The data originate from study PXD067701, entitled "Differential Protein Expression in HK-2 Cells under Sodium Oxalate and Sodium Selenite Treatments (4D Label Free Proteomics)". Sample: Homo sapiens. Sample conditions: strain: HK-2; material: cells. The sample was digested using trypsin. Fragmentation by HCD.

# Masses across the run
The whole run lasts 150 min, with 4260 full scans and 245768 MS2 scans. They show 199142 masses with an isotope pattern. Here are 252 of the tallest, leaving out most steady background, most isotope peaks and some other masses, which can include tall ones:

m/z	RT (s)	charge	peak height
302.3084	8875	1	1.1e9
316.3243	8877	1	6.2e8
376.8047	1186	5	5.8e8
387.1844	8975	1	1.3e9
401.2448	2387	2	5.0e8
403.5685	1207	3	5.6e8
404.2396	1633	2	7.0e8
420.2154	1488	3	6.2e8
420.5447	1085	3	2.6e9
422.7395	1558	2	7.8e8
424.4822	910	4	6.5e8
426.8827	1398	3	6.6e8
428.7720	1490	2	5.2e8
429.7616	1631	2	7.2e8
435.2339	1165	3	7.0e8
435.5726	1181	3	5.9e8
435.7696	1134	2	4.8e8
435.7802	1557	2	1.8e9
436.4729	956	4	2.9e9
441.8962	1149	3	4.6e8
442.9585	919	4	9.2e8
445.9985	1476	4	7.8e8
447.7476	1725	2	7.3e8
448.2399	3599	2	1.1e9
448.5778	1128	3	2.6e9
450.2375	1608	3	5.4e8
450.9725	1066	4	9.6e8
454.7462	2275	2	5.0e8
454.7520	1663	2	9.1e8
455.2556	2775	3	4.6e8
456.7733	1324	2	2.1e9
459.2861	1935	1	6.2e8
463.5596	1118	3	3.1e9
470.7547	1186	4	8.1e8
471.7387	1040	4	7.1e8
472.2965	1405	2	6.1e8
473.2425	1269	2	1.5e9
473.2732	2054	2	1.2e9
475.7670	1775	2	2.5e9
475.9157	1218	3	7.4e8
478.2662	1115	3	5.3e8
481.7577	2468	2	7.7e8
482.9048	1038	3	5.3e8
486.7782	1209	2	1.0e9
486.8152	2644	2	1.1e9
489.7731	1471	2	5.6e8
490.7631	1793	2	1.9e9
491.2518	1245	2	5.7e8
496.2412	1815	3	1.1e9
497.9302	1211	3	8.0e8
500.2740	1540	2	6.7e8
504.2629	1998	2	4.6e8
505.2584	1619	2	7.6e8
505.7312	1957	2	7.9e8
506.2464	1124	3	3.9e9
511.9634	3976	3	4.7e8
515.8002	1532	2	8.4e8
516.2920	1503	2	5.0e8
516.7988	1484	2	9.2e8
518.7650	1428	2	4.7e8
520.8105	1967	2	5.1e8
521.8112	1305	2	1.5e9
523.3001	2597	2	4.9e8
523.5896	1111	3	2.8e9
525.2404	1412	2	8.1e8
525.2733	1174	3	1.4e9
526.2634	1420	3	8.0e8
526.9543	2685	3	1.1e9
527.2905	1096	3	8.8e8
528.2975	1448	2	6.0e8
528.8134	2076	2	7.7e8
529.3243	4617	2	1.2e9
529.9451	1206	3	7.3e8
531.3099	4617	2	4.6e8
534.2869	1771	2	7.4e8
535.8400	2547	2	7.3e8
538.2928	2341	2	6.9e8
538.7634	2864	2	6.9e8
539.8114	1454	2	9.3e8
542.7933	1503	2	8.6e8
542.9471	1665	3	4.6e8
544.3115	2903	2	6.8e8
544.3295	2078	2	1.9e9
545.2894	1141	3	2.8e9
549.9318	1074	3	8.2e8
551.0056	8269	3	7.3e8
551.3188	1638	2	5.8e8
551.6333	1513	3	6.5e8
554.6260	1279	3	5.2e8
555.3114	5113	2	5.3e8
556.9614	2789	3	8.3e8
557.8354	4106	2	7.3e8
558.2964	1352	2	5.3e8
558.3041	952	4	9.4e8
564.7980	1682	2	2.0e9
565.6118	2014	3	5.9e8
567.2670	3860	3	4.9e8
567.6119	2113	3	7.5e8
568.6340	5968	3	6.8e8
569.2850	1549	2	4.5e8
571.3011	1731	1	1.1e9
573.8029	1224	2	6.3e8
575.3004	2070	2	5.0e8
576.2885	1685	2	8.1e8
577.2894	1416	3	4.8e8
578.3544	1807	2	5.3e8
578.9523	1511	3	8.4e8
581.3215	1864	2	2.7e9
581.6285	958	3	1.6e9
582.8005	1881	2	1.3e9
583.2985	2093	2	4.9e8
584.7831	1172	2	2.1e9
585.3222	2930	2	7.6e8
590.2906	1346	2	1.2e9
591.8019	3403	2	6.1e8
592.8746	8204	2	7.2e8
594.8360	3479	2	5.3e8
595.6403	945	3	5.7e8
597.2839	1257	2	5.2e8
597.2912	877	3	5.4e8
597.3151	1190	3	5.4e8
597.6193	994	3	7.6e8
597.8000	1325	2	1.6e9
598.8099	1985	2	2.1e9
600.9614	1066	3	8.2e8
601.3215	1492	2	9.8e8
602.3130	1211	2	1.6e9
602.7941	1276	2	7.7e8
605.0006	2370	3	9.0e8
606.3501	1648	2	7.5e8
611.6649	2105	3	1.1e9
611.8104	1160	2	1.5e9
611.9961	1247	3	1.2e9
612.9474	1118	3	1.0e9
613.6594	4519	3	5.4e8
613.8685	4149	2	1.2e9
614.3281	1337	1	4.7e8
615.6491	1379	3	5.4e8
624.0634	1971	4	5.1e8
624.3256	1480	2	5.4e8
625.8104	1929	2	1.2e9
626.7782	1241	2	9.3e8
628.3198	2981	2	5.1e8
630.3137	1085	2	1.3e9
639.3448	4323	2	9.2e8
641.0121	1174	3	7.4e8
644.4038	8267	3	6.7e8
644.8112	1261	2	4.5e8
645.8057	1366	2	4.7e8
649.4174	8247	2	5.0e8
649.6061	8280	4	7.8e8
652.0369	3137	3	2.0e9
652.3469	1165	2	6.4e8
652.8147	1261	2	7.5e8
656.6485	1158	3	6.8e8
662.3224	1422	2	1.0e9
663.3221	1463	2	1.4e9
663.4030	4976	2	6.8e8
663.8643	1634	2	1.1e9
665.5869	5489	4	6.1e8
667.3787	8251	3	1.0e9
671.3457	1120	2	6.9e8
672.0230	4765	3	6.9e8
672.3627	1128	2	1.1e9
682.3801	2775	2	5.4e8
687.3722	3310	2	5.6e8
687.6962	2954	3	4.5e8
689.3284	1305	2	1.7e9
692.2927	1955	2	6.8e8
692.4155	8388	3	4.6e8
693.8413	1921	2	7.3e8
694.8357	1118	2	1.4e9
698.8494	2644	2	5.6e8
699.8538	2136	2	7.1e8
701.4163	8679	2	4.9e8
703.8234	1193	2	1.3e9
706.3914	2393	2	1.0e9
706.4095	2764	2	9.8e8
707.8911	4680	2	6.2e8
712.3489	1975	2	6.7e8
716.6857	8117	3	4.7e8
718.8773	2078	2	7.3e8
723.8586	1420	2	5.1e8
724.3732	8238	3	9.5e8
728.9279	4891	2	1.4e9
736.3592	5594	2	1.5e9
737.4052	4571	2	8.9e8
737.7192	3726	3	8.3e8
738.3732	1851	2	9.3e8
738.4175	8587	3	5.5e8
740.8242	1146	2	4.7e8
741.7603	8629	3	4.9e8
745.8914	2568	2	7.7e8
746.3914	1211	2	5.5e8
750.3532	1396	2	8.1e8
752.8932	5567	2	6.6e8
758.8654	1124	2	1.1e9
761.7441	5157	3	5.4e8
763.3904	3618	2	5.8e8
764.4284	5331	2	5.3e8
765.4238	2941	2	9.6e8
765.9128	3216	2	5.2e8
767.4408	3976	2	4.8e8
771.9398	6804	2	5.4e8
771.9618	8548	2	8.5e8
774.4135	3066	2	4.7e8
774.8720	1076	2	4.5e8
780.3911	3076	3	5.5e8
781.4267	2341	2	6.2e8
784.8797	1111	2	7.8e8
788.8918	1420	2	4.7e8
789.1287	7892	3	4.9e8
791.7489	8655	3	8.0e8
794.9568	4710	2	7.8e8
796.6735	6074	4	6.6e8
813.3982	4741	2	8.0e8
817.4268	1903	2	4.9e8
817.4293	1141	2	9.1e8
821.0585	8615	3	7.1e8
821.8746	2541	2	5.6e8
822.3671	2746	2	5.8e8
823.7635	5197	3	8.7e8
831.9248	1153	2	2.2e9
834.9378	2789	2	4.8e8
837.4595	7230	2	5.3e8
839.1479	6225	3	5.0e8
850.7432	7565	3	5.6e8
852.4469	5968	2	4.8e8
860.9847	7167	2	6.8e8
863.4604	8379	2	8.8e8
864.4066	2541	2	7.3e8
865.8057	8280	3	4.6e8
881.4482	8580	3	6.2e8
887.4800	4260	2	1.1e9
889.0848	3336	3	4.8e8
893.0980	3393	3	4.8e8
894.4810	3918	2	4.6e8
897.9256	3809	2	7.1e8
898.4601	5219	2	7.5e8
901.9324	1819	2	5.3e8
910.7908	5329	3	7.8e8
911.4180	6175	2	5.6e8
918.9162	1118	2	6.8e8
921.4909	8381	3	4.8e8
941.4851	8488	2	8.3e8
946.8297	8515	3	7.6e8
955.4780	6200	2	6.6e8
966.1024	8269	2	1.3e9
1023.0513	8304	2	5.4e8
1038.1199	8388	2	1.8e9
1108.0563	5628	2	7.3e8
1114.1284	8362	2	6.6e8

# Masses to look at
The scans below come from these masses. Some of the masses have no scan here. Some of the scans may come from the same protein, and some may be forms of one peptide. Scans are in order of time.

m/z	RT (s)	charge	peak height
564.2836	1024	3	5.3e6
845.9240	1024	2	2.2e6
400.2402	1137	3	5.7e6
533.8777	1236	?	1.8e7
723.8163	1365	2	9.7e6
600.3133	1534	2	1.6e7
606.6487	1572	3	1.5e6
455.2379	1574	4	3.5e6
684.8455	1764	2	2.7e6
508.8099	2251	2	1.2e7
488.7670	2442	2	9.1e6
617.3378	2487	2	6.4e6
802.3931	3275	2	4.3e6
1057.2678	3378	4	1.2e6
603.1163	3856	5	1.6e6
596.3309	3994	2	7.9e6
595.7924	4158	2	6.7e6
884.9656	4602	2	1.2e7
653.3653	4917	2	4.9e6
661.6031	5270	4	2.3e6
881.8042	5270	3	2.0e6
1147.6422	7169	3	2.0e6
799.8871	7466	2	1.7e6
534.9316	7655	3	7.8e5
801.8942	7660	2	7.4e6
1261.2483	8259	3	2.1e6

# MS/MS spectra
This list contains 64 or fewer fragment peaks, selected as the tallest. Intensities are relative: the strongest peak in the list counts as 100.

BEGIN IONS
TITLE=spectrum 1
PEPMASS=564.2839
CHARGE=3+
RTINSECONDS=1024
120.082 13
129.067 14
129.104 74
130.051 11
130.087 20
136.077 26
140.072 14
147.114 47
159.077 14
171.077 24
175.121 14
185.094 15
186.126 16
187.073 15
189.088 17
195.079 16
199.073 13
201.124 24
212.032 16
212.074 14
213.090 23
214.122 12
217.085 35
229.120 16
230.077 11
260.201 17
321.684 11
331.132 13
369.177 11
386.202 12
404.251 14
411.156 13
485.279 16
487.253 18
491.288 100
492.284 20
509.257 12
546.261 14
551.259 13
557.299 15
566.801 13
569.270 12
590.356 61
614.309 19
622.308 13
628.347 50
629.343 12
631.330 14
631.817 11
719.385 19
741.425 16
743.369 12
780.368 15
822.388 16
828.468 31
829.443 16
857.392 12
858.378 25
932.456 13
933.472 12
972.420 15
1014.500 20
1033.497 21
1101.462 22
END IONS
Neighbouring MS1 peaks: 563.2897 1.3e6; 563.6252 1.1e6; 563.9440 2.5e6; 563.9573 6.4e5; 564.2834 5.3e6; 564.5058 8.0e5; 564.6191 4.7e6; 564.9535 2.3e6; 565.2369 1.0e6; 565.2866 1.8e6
Identified fragments: 491.288 -> y5, 129.104 -> y1-18, 590.356 -> y6, 147.114 -> y1, 858.378 -> b7, 1101.462 -> b9, 130.087 -> y1-17, 719.385 -> y7, 614.309 -> b5, 260.201 -> y2, 485.279 -> b4, 972.420 -> b8, 185.094 -> b3-17^2, 404.251 -> y4, 743.369 -> b6, 386.202 -> b3, 369.177 -> b3-17
Assignment: KEQVEEDNEVSSGLK, confident
From: Golgin subfamily B member 1 (GOLGB1, Q14789)

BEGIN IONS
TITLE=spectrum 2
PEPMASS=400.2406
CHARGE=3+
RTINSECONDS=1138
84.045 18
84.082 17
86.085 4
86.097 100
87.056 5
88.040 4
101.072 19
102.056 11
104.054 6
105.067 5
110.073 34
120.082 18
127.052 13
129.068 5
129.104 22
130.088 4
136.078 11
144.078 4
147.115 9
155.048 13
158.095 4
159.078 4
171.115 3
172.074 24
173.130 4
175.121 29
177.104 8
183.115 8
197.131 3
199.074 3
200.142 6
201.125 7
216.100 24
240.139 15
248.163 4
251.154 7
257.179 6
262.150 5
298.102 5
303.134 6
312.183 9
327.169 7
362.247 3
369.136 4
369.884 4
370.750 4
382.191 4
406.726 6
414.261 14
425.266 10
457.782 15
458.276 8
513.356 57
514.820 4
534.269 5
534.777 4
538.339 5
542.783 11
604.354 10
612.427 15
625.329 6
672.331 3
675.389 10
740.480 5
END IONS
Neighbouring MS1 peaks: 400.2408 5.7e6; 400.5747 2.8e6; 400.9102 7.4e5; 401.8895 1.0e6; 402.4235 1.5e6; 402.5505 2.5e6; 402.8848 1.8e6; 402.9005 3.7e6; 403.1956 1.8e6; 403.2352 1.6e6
Identified fragments: 86.097 -> imm. L/I, 513.356 -> y4, 175.121 -> y1, 172.074 -> b2, 216.100 -> internal SQ, 101.072 -> imm. Q, 84.045 -> imm. Q-17, 84.082 -> imm. K-17, 612.427 -> y5, 457.782 -> y8^2, 414.261 -> y7^2, 155.048 -> b2-17, 183.115 -> internal LS-18, 201.125 -> internal LS, 303.134 -> internal SSQ, 200.142 -> y3-17^2, 257.179 -> y4^2, 740.480 -> y6, 87.056 -> imm. N, 370.750 -> y6^2, 158.095 -> y1-17, 144.078 -> a2, 173.130 -> internal LS-28, 197.131 -> internal VP
Assignment: GNLSSQVPLKR, confident
From: DNA-dependent protein kinase catalytic subunit (PRKDC, P78527)

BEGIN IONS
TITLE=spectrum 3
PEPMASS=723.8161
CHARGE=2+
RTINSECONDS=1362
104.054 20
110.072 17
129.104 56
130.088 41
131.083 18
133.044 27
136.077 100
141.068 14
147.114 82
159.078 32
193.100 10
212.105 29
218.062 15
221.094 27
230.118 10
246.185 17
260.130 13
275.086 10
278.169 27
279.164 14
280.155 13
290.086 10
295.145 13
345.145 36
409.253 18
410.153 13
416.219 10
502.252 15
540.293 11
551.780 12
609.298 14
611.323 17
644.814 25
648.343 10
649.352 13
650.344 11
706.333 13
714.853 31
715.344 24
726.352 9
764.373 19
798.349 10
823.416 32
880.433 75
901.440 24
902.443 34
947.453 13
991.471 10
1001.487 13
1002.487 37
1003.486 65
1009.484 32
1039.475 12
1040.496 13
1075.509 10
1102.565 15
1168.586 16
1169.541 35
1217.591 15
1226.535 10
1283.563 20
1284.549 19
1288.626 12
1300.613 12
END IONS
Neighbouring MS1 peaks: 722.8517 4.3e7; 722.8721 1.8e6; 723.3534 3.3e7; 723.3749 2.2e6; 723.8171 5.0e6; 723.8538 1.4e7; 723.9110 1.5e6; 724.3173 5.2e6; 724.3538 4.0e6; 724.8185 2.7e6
Identified fragments: 136.077 -> imm. Y, 147.114 -> y1, 880.433 -> y8, 129.104 -> y1-18, 130.088 -> y1-17, 823.416 -> y7, 1009.484 -> y9, 133.044 -> imm. C(cam), 221.094 -> b2, 104.054 -> imm. M, 1283.563 -> y12, 409.253 -> y3, 246.185 -> y2, 611.323 -> y5, 540.293 -> y4, 1226.535 -> y11, 991.471 -> y9-18, 275.086 -> internal GGC[+57.0215], 193.100 -> a2, 726.352 -> y6
Assignment: YGGC[+57.0215]EGPDAMYVK, confident
From: Elongin-C (ELOC, Q15369)

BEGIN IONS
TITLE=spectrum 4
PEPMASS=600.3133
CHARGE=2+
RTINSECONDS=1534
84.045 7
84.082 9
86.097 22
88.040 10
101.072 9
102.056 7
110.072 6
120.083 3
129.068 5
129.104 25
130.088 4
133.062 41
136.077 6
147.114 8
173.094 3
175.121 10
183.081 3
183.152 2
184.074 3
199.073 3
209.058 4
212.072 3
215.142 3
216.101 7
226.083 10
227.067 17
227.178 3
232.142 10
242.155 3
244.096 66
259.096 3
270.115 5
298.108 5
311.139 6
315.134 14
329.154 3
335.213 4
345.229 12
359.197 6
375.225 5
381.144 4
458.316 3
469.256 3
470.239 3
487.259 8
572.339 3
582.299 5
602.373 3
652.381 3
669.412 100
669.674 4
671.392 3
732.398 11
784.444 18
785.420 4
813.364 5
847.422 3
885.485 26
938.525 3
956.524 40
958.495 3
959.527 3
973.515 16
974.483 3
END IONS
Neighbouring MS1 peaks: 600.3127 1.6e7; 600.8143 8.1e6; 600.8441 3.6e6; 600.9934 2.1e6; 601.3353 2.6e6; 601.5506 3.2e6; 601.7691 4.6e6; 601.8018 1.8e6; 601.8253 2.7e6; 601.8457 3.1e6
Identified fragments: 669.412 -> y6, 244.096 -> b2, 956.524 -> y9, 885.485 -> y8, 86.097 -> imm. L/I, 784.444 -> y7, 227.067 -> b2-17, 315.134 -> b3, 345.229 -> y3, 232.142 -> y2, 226.083 -> b2-18, 88.040 -> a1, 175.121 -> y1, 101.072 -> imm. Q, 216.101 -> a2, 84.045 -> imm. Q-17, 298.108 -> b3-17, 335.213 -> y6^2, 652.381 -> y6-17, 173.094 -> internal AT, 458.316 -> y4, 938.525 -> y9-18, 227.178 -> internal IL
Assignment: DQATDPNILGR, confident
From: DNA-dependent protein kinase catalytic subunit (PRKDC, P78527)

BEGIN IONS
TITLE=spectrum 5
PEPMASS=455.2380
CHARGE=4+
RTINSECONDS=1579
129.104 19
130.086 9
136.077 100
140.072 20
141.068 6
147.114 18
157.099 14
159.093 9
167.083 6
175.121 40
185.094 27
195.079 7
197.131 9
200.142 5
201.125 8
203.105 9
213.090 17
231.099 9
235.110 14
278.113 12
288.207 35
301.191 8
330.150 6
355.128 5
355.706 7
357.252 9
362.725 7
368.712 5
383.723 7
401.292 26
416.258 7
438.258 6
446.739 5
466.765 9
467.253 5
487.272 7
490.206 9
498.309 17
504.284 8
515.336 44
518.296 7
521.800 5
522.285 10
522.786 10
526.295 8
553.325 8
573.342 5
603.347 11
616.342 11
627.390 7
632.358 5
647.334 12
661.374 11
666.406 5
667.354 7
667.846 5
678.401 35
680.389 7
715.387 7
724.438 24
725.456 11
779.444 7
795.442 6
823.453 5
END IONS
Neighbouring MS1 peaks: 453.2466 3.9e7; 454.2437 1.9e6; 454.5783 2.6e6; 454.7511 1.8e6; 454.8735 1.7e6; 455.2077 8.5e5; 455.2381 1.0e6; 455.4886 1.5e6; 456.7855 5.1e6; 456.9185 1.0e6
Identified fragments: 175.121 -> y1, 288.207 -> y2, 522.786 -> y8-17^2 13C, 522.285 -> y8-17^2, 466.765 -> y7^2, 159.093 -> imm. W, 553.325 -> y4, 416.258 -> y3, 667.354 -> y10^2, 715.387 -> y11-17^2, 795.442 -> y6, 666.406 -> y5, 355.128 -> b3-17
Assignment: QENLSWQHELHQLR, confident
From: Golgin subfamily B member 1 (GOLGB1, Q14789)

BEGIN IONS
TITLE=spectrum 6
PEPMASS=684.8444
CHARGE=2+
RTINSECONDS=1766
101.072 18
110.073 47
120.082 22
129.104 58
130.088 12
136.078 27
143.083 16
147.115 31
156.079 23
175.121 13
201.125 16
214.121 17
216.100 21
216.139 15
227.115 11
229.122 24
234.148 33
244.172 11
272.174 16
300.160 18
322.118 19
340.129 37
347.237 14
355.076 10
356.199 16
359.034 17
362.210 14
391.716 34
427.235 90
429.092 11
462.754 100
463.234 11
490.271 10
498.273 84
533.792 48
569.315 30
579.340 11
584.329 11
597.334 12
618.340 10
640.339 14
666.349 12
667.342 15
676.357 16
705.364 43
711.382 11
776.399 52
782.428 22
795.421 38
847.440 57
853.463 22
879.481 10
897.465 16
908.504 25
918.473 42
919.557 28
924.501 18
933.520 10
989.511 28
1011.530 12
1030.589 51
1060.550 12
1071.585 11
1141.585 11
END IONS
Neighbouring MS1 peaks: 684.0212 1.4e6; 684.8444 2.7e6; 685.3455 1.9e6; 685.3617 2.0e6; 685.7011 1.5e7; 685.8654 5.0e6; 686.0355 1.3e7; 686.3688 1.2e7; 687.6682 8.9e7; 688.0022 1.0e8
Identified fragments: 129.104 -> y1-18, 234.148 -> y2, 147.115 -> y1, 136.078 -> imm. Y, 229.122 -> b2, 201.125 -> a2, 216.139 -> y2-18, 667.342 -> y6-17, 347.237 -> y3, 130.088 -> y1-17, 666.349 -> y6-18, 597.334 -> y5, 1011.530 -> y9, 879.481 -> y8-18
Assignment: LDENNVSSYLSK, probable
From: DNA-dependent protein kinase catalytic subunit (PRKDC, P78527)

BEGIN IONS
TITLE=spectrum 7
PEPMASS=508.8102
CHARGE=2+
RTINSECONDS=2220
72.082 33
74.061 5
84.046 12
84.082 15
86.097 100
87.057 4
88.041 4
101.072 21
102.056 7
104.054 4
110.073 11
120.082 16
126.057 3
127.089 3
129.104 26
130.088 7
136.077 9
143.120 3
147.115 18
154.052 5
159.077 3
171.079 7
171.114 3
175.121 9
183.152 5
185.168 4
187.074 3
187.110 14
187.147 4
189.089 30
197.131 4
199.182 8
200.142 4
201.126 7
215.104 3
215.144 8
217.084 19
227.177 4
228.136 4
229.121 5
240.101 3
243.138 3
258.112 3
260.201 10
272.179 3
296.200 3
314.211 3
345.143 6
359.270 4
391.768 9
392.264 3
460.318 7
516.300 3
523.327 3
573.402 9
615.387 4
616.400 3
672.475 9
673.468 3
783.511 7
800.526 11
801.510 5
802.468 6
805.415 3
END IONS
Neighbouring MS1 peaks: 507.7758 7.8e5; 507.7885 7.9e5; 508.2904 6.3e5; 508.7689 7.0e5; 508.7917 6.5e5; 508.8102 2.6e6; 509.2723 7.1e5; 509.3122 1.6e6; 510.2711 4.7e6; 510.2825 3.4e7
Identified fragments: 86.097 -> imm. L/I, 72.082 -> imm. V, 189.089 -> a2, 129.104 -> y1-18, 101.072 -> imm. Q, 217.084 -> b2, 147.115 -> y1, 84.082 -> imm. K-17, 84.046 -> imm. E-18, 800.526 -> y7, 260.201 -> y2, 391.768 -> y7-18^2, 672.475 -> y6, 573.402 -> y5, 460.318 -> y4, 201.126 -> internal TV, 130.088 -> y1-17, 783.511 -> y7-17, 102.056 -> imm. E, 345.143 -> b3, 74.061 -> imm. T, 359.270 -> y3, 228.136 -> internal QV, 200.142 -> internal QV-28, 296.200 -> internal VLT-18, 392.264 -> y7-17^2, 240.101 -> internal EQ-18, 258.112 -> internal EQ, 314.211 -> internal VLT
Assignment: SEQVLTVLK, confident
From: DNA-dependent protein kinase catalytic subunit (PRKDC, P78527)

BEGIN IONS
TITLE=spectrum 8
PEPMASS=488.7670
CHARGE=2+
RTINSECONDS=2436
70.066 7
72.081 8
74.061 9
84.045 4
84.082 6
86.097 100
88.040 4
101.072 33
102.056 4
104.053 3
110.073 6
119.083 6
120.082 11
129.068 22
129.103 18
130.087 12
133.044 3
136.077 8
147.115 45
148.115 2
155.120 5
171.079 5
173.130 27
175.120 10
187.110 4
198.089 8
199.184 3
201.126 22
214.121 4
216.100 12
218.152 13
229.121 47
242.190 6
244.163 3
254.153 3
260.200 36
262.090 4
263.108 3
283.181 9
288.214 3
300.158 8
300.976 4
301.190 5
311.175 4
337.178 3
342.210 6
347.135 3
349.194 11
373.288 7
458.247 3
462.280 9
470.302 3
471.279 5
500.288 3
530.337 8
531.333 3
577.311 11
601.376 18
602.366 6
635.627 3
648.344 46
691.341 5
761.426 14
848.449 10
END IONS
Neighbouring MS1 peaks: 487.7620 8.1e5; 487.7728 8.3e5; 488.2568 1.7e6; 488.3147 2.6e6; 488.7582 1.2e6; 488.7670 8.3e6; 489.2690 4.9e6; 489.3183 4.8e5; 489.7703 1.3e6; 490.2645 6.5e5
Identified fragments: 86.097 -> imm. L/I, 229.121 -> internal DI, 648.344 -> y6, 147.115 -> y1, 101.072 -> a2, 201.126 -> y2-17, 129.068 -> b2, 129.103 -> y1-18, 761.426 -> y7, 218.152 -> y2, 130.087 -> y1-17, 216.100 -> b3, 349.194 -> y3, 577.311 -> y5, 848.449 -> y8, 462.280 -> y4, 198.089 -> b3-18, 300.158 -> internal LAD, 84.082 -> imm. K-17, 311.175 -> b4-18, 88.040 -> imm. D, 104.053 -> imm. M
Assignment: GASLADIMAK, confident
From: Large ribosomal subunit protein eL24 (RPL24, P83731)

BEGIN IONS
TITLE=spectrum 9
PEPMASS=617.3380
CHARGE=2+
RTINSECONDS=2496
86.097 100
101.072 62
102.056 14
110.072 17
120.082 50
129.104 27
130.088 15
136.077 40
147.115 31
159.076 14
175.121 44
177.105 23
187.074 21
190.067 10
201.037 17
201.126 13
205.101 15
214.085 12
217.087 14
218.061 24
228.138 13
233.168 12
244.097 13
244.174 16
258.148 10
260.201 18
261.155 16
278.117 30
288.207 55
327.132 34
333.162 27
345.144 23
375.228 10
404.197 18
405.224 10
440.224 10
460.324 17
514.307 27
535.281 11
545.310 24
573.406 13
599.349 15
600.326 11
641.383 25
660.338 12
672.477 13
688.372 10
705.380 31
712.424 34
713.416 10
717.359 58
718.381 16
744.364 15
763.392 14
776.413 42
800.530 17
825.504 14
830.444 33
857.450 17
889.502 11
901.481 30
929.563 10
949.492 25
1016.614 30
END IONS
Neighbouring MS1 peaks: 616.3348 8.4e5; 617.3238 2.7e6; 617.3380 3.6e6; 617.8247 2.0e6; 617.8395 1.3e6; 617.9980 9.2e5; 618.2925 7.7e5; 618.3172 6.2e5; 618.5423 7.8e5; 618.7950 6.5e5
Compared with scan 7, the neutral mass is about 217.06 Da heavier. Shared peaks include that scan's y1, y2, y4, y5, y6 and y7.
Identified fragments: 86.097 -> imm. L/I, 101.072 -> imm. Q, 147.115 -> y1, 1016.614 -> y9, 129.104 -> y1-18, 218.061 -> b2, 260.201 -> y2, 800.530 -> y7, 460.324 -> y4, 130.088 -> y1-17, 102.056 -> imm. E, 573.406 -> y5, 672.477 -> y6, 190.067 -> a2
Assignment: GC[+57.0215]SEQVLTVLK, probable
From: DNA-dependent protein kinase catalytic subunit (PRKDC, P78527)

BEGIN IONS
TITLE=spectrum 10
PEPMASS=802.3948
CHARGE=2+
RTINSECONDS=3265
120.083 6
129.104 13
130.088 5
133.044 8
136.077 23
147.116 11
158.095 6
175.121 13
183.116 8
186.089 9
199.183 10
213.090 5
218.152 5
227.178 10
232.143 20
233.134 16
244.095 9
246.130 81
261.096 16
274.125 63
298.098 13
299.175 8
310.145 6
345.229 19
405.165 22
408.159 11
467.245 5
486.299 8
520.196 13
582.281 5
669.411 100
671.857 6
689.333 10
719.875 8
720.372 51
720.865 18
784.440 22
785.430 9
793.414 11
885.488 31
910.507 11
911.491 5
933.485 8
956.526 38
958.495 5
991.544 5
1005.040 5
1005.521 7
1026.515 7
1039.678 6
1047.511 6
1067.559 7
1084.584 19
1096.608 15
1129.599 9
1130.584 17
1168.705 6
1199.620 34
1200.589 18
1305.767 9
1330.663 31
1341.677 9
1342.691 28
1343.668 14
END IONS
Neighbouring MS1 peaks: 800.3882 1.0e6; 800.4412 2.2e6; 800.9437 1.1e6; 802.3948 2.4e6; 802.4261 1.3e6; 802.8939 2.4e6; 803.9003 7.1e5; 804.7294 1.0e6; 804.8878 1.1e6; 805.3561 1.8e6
Against scan 4, the neutral mass is about 404.16 Da heavier. The peaks in common include that scan's y1, y2, y3, y6, y7, y8 and y9.
Identified fragments: 669.411 -> y6, 246.130 -> a2, 274.125 -> b2, 956.526 -> y9, 1199.620 -> y11, 885.488 -> y8, 1330.663 -> y12, 405.165 -> b3, 784.440 -> y7, 232.143 -> y2, 1084.584 -> y10, 345.229 -> y3, 175.121 -> y1, 520.196 -> b4, 227.178 -> internal IL, 199.183 -> internal IL-28, 244.095 -> internal DQ, 133.044 -> a1, 1067.559 -> y10-17, 158.095 -> y1-17, 213.090 -> internal DP
Assignment: C[+57.0215]LMDQATDPNILGR, confident
From: DNA-dependent protein kinase catalytic subunit (PRKDC, P78527)

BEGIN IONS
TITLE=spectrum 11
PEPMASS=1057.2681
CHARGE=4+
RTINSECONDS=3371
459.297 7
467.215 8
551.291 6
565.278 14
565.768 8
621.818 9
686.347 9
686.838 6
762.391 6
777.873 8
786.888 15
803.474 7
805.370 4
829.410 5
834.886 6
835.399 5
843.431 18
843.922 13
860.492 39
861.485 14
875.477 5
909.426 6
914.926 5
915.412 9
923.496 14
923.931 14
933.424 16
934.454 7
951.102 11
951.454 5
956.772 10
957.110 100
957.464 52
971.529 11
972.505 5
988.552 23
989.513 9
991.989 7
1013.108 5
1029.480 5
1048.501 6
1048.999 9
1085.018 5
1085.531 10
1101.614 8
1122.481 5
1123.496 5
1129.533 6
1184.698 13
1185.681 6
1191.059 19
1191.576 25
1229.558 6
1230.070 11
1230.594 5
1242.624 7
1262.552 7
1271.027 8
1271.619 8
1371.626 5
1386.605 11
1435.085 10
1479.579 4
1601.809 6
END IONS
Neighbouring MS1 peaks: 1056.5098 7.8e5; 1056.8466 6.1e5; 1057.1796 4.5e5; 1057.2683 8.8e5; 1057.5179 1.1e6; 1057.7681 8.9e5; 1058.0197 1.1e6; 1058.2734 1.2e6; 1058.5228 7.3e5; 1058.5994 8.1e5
Identified fragments: 860.492 -> y9, 988.552 -> y10, 1191.059 -> y23^2, 843.431 -> b15^2, 933.424 -> b8, 786.888 -> b14^2, 565.278 -> b10^2, 971.529 -> y10-17, 686.347 -> b12^2, 621.818 -> b11^2, 915.412 -> b8-18, 777.873 -> b14-18^2, 467.215 -> b8^2, 1101.614 -> y11, 803.474 -> y8, 459.297 -> y4, 934.454 -> y19-18^2, 991.989 -> y20^2, 1242.624 -> b11, 1262.552 -> y24-17^2, 1129.533 -> b10, 1085.018 -> y21^2, 1029.480 -> b18^2, 914.926 -> b16-17^2, 805.370 -> b7
Assignment: ATEQHHTQPVLESNLC[+57.0215]PDWPSHSEDASALQGGTSVAQIK, probable
From: Golgin subfamily B member 1 (GOLGB1, Q14789)

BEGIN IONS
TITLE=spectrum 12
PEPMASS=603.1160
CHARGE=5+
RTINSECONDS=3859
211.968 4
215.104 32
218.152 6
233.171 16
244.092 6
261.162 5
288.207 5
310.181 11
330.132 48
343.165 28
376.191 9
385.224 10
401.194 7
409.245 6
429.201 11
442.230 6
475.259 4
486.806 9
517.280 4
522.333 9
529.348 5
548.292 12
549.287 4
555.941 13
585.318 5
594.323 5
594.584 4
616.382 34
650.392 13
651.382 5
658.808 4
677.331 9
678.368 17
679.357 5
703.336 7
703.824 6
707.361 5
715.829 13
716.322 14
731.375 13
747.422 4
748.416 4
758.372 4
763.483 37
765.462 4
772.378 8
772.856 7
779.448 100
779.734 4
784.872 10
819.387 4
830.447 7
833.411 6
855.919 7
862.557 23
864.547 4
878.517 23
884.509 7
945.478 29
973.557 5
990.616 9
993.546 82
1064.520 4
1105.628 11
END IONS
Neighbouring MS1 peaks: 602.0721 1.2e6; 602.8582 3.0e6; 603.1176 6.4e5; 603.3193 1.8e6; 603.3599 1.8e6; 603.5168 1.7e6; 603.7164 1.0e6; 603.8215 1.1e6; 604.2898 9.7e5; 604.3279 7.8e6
Identified fragments: 678.368 -> y12^2, 715.829 -> b12^2, 548.292 -> b4, 385.224 -> b3, 677.331 -> b5, 772.378 -> b13^2, 401.194 -> b10^3, 884.509 -> y8, 218.152 -> y2, 707.361 -> y19^3, 747.422 -> y7, 1064.520 -> b9, 658.808 -> b11^2
Assignment: RLDYESQTAHDNLLTEQIHSLSIEAK, probable
From: Golgin subfamily B member 1 (GOLGB1, Q14789)

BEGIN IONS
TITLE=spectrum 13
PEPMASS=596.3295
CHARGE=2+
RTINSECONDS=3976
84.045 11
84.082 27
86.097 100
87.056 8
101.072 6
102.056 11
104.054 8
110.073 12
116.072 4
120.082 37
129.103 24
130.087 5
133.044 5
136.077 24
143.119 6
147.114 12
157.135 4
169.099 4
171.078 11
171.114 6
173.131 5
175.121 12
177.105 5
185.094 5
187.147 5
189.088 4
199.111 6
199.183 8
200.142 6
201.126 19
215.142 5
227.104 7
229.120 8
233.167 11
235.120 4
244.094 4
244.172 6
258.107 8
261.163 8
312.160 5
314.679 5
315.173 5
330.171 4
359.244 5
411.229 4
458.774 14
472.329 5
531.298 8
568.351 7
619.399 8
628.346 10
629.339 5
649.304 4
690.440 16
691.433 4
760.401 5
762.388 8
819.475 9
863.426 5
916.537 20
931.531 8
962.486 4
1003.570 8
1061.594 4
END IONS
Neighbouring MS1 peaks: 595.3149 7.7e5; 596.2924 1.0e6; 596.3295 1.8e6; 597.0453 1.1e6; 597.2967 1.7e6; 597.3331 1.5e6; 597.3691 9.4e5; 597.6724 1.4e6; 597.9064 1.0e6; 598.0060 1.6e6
Identified fragments: 86.097 -> imm. L/I, 120.082 -> imm. F, 916.537 -> y8, 690.440 -> y6, 458.774 -> y8^2, 175.121 -> y1, 171.078 -> b2-18, 84.045 -> imm. E-18, 233.167 -> internal FL-28, 102.056 -> imm. E, 819.475 -> y7, 261.163 -> internal FL, 619.399 -> y5, 1003.570 -> y9, 227.104 -> internal PE, 199.111 -> internal PE-28, 629.339 -> internal PEAFLA, 472.329 -> y4, 359.244 -> y3, 185.094 -> internal SP, 189.088 -> b2
Assignment: STSPEAFLALR, confident
From: DNA-dependent protein kinase catalytic subunit (PRKDC, P78527)

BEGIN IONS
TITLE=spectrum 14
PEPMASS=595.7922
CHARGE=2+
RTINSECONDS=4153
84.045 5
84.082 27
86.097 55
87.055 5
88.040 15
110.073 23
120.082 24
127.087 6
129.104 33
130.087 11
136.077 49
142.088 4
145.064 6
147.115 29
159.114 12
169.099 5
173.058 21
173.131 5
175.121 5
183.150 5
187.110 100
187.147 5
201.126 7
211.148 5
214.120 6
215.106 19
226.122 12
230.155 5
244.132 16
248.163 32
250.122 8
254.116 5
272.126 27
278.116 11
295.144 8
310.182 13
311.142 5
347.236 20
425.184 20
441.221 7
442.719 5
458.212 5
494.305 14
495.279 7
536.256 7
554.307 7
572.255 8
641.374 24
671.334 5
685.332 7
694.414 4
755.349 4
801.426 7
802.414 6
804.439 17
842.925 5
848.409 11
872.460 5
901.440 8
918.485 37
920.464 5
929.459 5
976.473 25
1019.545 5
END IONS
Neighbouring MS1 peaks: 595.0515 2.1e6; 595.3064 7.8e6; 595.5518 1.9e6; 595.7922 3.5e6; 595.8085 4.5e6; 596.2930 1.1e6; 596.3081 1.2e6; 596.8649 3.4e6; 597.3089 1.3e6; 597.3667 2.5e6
Identified fragments: 187.110 -> a2, 86.097 -> imm. L/I, 136.077 -> imm. Y, 129.104 -> y1-18, 147.115 -> y1, 272.126 -> b3, 84.082 -> imm. K-17, 976.473 -> y8, 215.106 -> b2, 244.132 -> a3, 88.040 -> a1, 310.182 -> y2, 848.409 -> y6, 130.087 -> y1-17, 554.307 -> y4, 441.221 -> y3, 254.116 -> b3-18
Assignment: DVGAYMLMYK, confident
From: DNA-dependent protein kinase catalytic subunit (PRKDC, P78527)

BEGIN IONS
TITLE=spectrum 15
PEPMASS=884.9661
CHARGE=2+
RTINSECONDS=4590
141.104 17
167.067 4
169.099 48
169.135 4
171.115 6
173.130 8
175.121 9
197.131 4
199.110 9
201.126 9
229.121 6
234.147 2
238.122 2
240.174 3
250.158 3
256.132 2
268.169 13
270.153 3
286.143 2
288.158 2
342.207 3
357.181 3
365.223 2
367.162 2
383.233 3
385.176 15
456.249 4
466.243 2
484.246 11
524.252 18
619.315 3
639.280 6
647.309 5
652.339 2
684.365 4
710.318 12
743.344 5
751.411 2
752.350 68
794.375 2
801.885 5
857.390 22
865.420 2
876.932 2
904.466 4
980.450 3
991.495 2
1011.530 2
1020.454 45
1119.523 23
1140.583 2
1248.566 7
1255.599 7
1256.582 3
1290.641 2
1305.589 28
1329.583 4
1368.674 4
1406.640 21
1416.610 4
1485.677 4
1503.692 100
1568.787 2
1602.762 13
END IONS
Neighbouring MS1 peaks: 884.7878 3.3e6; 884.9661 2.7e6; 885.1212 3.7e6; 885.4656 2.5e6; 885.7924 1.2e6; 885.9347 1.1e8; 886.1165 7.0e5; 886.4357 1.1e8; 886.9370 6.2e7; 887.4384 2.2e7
Identified fragments: 201.126 -> b2, 173.130 -> a2, 1255.599 -> y11, 684.365 -> y6, 1368.674 -> y12, 383.233 -> b4-18, 1011.530 -> y9, 1568.787 -> y14, 288.158 -> b3, 234.147 -> y2, 1140.583 -> y10
Assignment: TVSLLDENNVSSYLSK, probable
From: DNA-dependent protein kinase catalytic subunit (PRKDC, P78527)
Another precursor seems to contribute: APVPTGEVYFADSFDR (2+), giving 169.099 -> b2, 175.121 -> y1, 268.169 -> b3, 365.223 -> b4, 524.252 -> y4, 639.280 -> y5, 652.339 -> b7, 710.318 -> y6, 751.411 -> b8, 857.390 -> y7, 1020.454 -> y8, 1119.523 -> y9, 1248.566 -> y10, 1305.589 -> y11, 1406.640 -> y12, 1503.692 -> y13, 1602.762 -> y14

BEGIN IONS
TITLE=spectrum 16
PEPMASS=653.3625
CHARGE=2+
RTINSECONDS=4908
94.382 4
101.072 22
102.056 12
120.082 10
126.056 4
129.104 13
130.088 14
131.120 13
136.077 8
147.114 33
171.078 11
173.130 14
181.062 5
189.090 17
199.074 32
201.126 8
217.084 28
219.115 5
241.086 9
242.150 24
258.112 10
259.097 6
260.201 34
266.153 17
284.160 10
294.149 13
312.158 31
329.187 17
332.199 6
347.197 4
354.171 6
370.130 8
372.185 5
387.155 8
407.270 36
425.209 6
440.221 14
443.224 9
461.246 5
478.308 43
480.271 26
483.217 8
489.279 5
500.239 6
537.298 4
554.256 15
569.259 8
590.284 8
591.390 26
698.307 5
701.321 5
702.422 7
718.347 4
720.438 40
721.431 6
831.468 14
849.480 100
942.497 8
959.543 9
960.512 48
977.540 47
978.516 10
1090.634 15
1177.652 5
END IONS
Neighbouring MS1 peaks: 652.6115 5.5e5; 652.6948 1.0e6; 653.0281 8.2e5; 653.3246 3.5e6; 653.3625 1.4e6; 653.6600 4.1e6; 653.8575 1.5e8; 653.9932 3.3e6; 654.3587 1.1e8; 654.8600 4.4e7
Identified fragments: 849.480 -> y7, 960.512 -> y8-17, 977.540 -> y8, 478.308 -> y4, 720.438 -> y6, 407.270 -> y3, 260.201 -> y2, 147.114 -> y1, 312.158 -> b3-17, 480.271 -> y8-18^2, 591.390 -> y5, 101.072 -> imm. Q, 329.187 -> b3, 130.088 -> y1-17, 831.468 -> y7-18, 440.221 -> b4-17, 129.104 -> y1-18, 102.056 -> imm. E, 258.112 -> internal QE, 120.082 -> imm. F, 241.086 -> internal EE-18, 569.259 -> b5-17, 387.155 -> internal QEE, 702.422 -> y6-18, 332.199 -> internal IAF, 259.097 -> internal EE, 500.239 -> internal QEEI, 219.115 -> internal AF, 698.307 -> b6-17, 461.246 -> internal EIAF, 489.279 -> y8^2
Assignment: KEAQEEIAFLK, confident
From: Golgin subfamily B member 1 (GOLGB1, Q14789)

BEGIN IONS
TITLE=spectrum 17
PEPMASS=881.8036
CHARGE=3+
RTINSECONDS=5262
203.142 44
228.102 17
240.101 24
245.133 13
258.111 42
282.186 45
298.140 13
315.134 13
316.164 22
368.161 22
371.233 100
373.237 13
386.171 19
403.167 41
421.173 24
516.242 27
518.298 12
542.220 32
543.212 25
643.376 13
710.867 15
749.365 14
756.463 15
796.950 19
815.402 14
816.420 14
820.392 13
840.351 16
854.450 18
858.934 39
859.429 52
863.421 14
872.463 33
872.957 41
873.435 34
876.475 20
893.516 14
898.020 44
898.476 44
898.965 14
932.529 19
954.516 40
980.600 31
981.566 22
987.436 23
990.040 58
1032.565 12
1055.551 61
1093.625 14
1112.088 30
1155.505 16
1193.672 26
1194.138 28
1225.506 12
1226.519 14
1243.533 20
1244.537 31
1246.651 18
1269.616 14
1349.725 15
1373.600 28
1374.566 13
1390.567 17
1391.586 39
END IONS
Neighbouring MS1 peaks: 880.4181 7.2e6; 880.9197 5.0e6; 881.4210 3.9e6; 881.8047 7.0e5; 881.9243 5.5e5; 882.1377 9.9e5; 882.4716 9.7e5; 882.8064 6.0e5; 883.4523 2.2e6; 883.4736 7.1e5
Identified fragments: 1055.551 -> y18^2, 990.040 -> y17^2, 258.111 -> b2, 403.167 -> b3-18, 954.516 -> y16^2, 1112.088 -> y19^2, 516.242 -> b4-18, 421.173 -> b3, 240.101 -> b2-18, 796.950 -> y13^2, 854.450 -> y14^2, 756.463 -> y6, 893.516 -> y7, 1093.625 -> y9, 643.376 -> y5
Assignment: EQYLMAISDKDQQLSHLQNLIR, probable
From: Golgin subfamily B member 1 (GOLGB1, Q14789)

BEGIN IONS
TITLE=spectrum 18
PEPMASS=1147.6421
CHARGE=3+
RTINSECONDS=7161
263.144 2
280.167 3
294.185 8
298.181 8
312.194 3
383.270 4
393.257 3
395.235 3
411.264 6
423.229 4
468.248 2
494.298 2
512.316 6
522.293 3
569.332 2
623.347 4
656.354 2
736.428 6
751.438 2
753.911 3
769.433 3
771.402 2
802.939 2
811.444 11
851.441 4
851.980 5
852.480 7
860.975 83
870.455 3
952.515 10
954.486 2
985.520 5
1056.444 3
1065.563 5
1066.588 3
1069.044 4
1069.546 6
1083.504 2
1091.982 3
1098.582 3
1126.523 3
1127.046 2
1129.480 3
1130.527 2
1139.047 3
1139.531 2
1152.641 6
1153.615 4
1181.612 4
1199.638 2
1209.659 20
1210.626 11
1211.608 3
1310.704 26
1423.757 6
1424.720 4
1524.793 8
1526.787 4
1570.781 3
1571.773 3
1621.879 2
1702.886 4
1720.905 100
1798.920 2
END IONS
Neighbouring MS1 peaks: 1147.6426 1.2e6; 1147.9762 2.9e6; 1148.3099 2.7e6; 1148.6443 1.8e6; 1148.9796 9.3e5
Identified fragments: no assignments
Assignment: unidentified

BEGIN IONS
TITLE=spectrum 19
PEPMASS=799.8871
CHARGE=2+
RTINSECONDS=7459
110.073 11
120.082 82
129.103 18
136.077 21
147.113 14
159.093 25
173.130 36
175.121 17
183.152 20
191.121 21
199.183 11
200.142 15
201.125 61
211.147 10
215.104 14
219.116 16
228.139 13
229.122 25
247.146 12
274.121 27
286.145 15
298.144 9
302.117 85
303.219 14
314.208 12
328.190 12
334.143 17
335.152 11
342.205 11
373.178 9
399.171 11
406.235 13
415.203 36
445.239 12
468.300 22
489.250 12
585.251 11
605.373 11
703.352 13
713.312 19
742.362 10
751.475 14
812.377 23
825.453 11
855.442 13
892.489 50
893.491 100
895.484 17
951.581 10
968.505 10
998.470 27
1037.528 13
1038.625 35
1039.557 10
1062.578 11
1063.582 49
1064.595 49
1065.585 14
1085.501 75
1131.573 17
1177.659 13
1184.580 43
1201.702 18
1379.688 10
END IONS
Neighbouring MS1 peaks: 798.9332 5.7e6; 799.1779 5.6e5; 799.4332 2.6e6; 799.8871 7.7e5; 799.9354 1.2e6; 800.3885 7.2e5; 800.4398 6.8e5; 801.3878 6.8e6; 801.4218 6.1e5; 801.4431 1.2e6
Identified fragments: 302.117 -> b2, 1085.501 -> y8, 1184.580 -> y9, 415.203 -> b3, 998.470 -> y7, 274.121 -> a2, 159.093 -> imm. W, 812.377 -> y6, 136.077 -> imm. Y, 713.312 -> y5, 175.121 -> y1, 335.152 -> y2, 585.251 -> y4, 742.362 -> y11^2
Assignment: DWLVSWVQSYC[+57.0215]R, confident
From: DNA-dependent protein kinase catalytic subunit (PRKDC, P78527)

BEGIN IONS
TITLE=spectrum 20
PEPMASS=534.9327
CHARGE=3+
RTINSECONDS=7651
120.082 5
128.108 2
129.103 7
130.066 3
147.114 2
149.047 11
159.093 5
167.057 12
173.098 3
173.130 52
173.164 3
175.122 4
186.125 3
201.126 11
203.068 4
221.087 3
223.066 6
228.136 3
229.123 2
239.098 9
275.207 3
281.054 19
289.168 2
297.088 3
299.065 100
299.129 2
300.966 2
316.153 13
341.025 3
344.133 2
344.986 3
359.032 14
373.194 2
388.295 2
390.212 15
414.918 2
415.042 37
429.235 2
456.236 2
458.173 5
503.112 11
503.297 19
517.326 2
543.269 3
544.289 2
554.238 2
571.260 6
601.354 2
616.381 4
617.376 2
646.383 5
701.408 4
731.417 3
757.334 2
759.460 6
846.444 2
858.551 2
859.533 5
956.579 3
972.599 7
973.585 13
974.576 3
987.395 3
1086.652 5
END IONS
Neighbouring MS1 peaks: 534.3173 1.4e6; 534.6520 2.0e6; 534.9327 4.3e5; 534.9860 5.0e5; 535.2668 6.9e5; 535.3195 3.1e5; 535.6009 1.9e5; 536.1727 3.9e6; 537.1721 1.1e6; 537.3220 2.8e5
Identified fragments: 503.297 -> y4, 390.212 -> y3, 571.260 -> b5, 458.173 -> b4, 159.093 -> imm. W, 616.381 -> y5, 175.122 -> y1, 987.395 -> b8, 731.417 -> y6, 846.444 -> y7, 344.133 -> b3, 289.168 -> y2, 757.334 -> b6, 554.238 -> b5-17
Assignment: DPMNIWDDIITNR, probable
From: DNA-dependent protein kinase catalytic subunit (PRKDC, P78527)

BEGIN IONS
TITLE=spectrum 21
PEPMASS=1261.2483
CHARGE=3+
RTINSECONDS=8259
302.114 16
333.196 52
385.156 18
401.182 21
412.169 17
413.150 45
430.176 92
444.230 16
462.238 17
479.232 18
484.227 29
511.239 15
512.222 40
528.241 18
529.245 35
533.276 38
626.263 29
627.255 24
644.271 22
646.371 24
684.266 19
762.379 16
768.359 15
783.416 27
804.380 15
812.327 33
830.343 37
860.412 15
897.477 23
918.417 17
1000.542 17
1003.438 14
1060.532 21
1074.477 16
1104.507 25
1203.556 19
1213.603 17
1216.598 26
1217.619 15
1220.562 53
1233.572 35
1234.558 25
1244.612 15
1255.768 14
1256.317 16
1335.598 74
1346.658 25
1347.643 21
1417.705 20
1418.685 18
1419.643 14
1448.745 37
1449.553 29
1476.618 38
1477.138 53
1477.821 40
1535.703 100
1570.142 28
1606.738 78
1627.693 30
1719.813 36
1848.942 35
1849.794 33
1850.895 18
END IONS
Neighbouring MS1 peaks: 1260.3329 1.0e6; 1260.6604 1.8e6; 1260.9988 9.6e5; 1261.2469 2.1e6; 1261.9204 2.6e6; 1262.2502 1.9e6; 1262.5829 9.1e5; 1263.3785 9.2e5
Identified fragments: 1535.703 -> y12, 430.176 -> b3, 1606.738 -> y13, 1335.598 -> y10, 1220.562 -> y9, 333.196 -> y2, 413.150 -> b3-17, 512.222 -> b4-17, 533.276 -> y4, 830.343 -> b7, 1719.813 -> y14, 529.245 -> b4, 812.327 -> b7-18, 626.263 -> b5-18, 783.416 -> y6, 646.371 -> y5, 627.255 -> b5-17, 897.477 -> y7, 644.271 -> b5, 1060.532 -> y8, 401.182 -> internal DWV, 684.266 -> b6-17, 1203.556 -> y9-17, 412.169 -> b3-18, 462.238 -> y3, 444.230 -> y3-18, 302.114 -> internal DW, 768.359 -> y12^2, 511.239 -> b4-18, 860.412 -> y14^2, 1419.643 -> y23-17^2
Assignment: QDWVDGEPTEAEKDFWELASLDC[+57.0215]YNHLAEWK, probable
From: DNA-dependent protein kinase catalytic subunit (PRKDC, P78527)

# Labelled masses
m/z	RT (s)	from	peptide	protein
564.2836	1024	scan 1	KEQVEEDNEVSSGLK	GOLGB1
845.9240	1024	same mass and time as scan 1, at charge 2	KEQVEEDNEVSSGLK	GOLGB1
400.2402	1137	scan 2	GNLSSQVPLKR	PRKDC
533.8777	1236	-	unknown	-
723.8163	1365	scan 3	YGGC[+57.0215]EGPDAMYVK	ELOC
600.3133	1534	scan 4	DQATDPNILGR	PRKDC
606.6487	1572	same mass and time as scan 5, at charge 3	QENLSWQHELHQLR	GOLGB1
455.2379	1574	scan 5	QENLSWQHELHQLR	GOLGB1
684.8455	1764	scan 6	LDENNVSSYLSK	PRKDC
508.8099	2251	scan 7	SEQVLTVLK	PRKDC
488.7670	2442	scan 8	GASLADIMAK	RPL24
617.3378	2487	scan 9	GC[+57.0215]SEQVLTVLK	PRKDC
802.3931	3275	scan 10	C[+57.0215]LMDQATDPNILGR	PRKDC
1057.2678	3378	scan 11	ATEQHHTQPVLESNLC[+57.0215]PDWPSHSEDASALQGGTSVAQIK	GOLGB1
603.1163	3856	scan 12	RLDYESQTAHDNLLTEQIHSLSIEAK	GOLGB1
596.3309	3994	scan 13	STSPEAFLALR	PRKDC
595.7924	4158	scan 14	DVGAYMLMYK	PRKDC
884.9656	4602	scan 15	TVSLLDENNVSSYLSK	PRKDC
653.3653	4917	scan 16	KEAQEEIAFLK	GOLGB1
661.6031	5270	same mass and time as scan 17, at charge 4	EQYLMAISDKDQQLSHLQNLIR	GOLGB1
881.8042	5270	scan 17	EQYLMAISDKDQQLSHLQNLIR	GOLGB1
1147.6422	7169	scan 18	unknown	-
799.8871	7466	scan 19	DWLVSWVQSYC[+57.0215]R	PRKDC
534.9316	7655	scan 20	DPMNIWDDIITNR	PRKDC
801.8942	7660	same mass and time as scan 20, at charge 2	DPMNIWDDIITNR	PRKDC
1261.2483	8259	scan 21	QDWVDGEPTEAEKDFWELASLDC[+57.0215]YNHLAEWK	PRKDC

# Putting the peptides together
- Scans 1, 5, 11, 12, 16 and 17: 6 peptides of Golgin subfamily B member 1 (GOLGB1, Q14789). These scans cover residues 567-577, 781-806, 946-960, 1270-1308, 2940-2953 and 2968-2989 of its 3259 residues.
- Scans 2, 4, 6, 7, 9, 10, 13, 14, 15, 19, 20 and 21: 12 peptides of DNA-dependent protein kinase catalytic subunit (PRKDC, P78527). These scans cover residues 2979-3009, 3149-3159, 3174-3186, 3271-3282, 3292-3318, 3851-3860, 3891-3901 and 4106-4119 of its 4128 residues.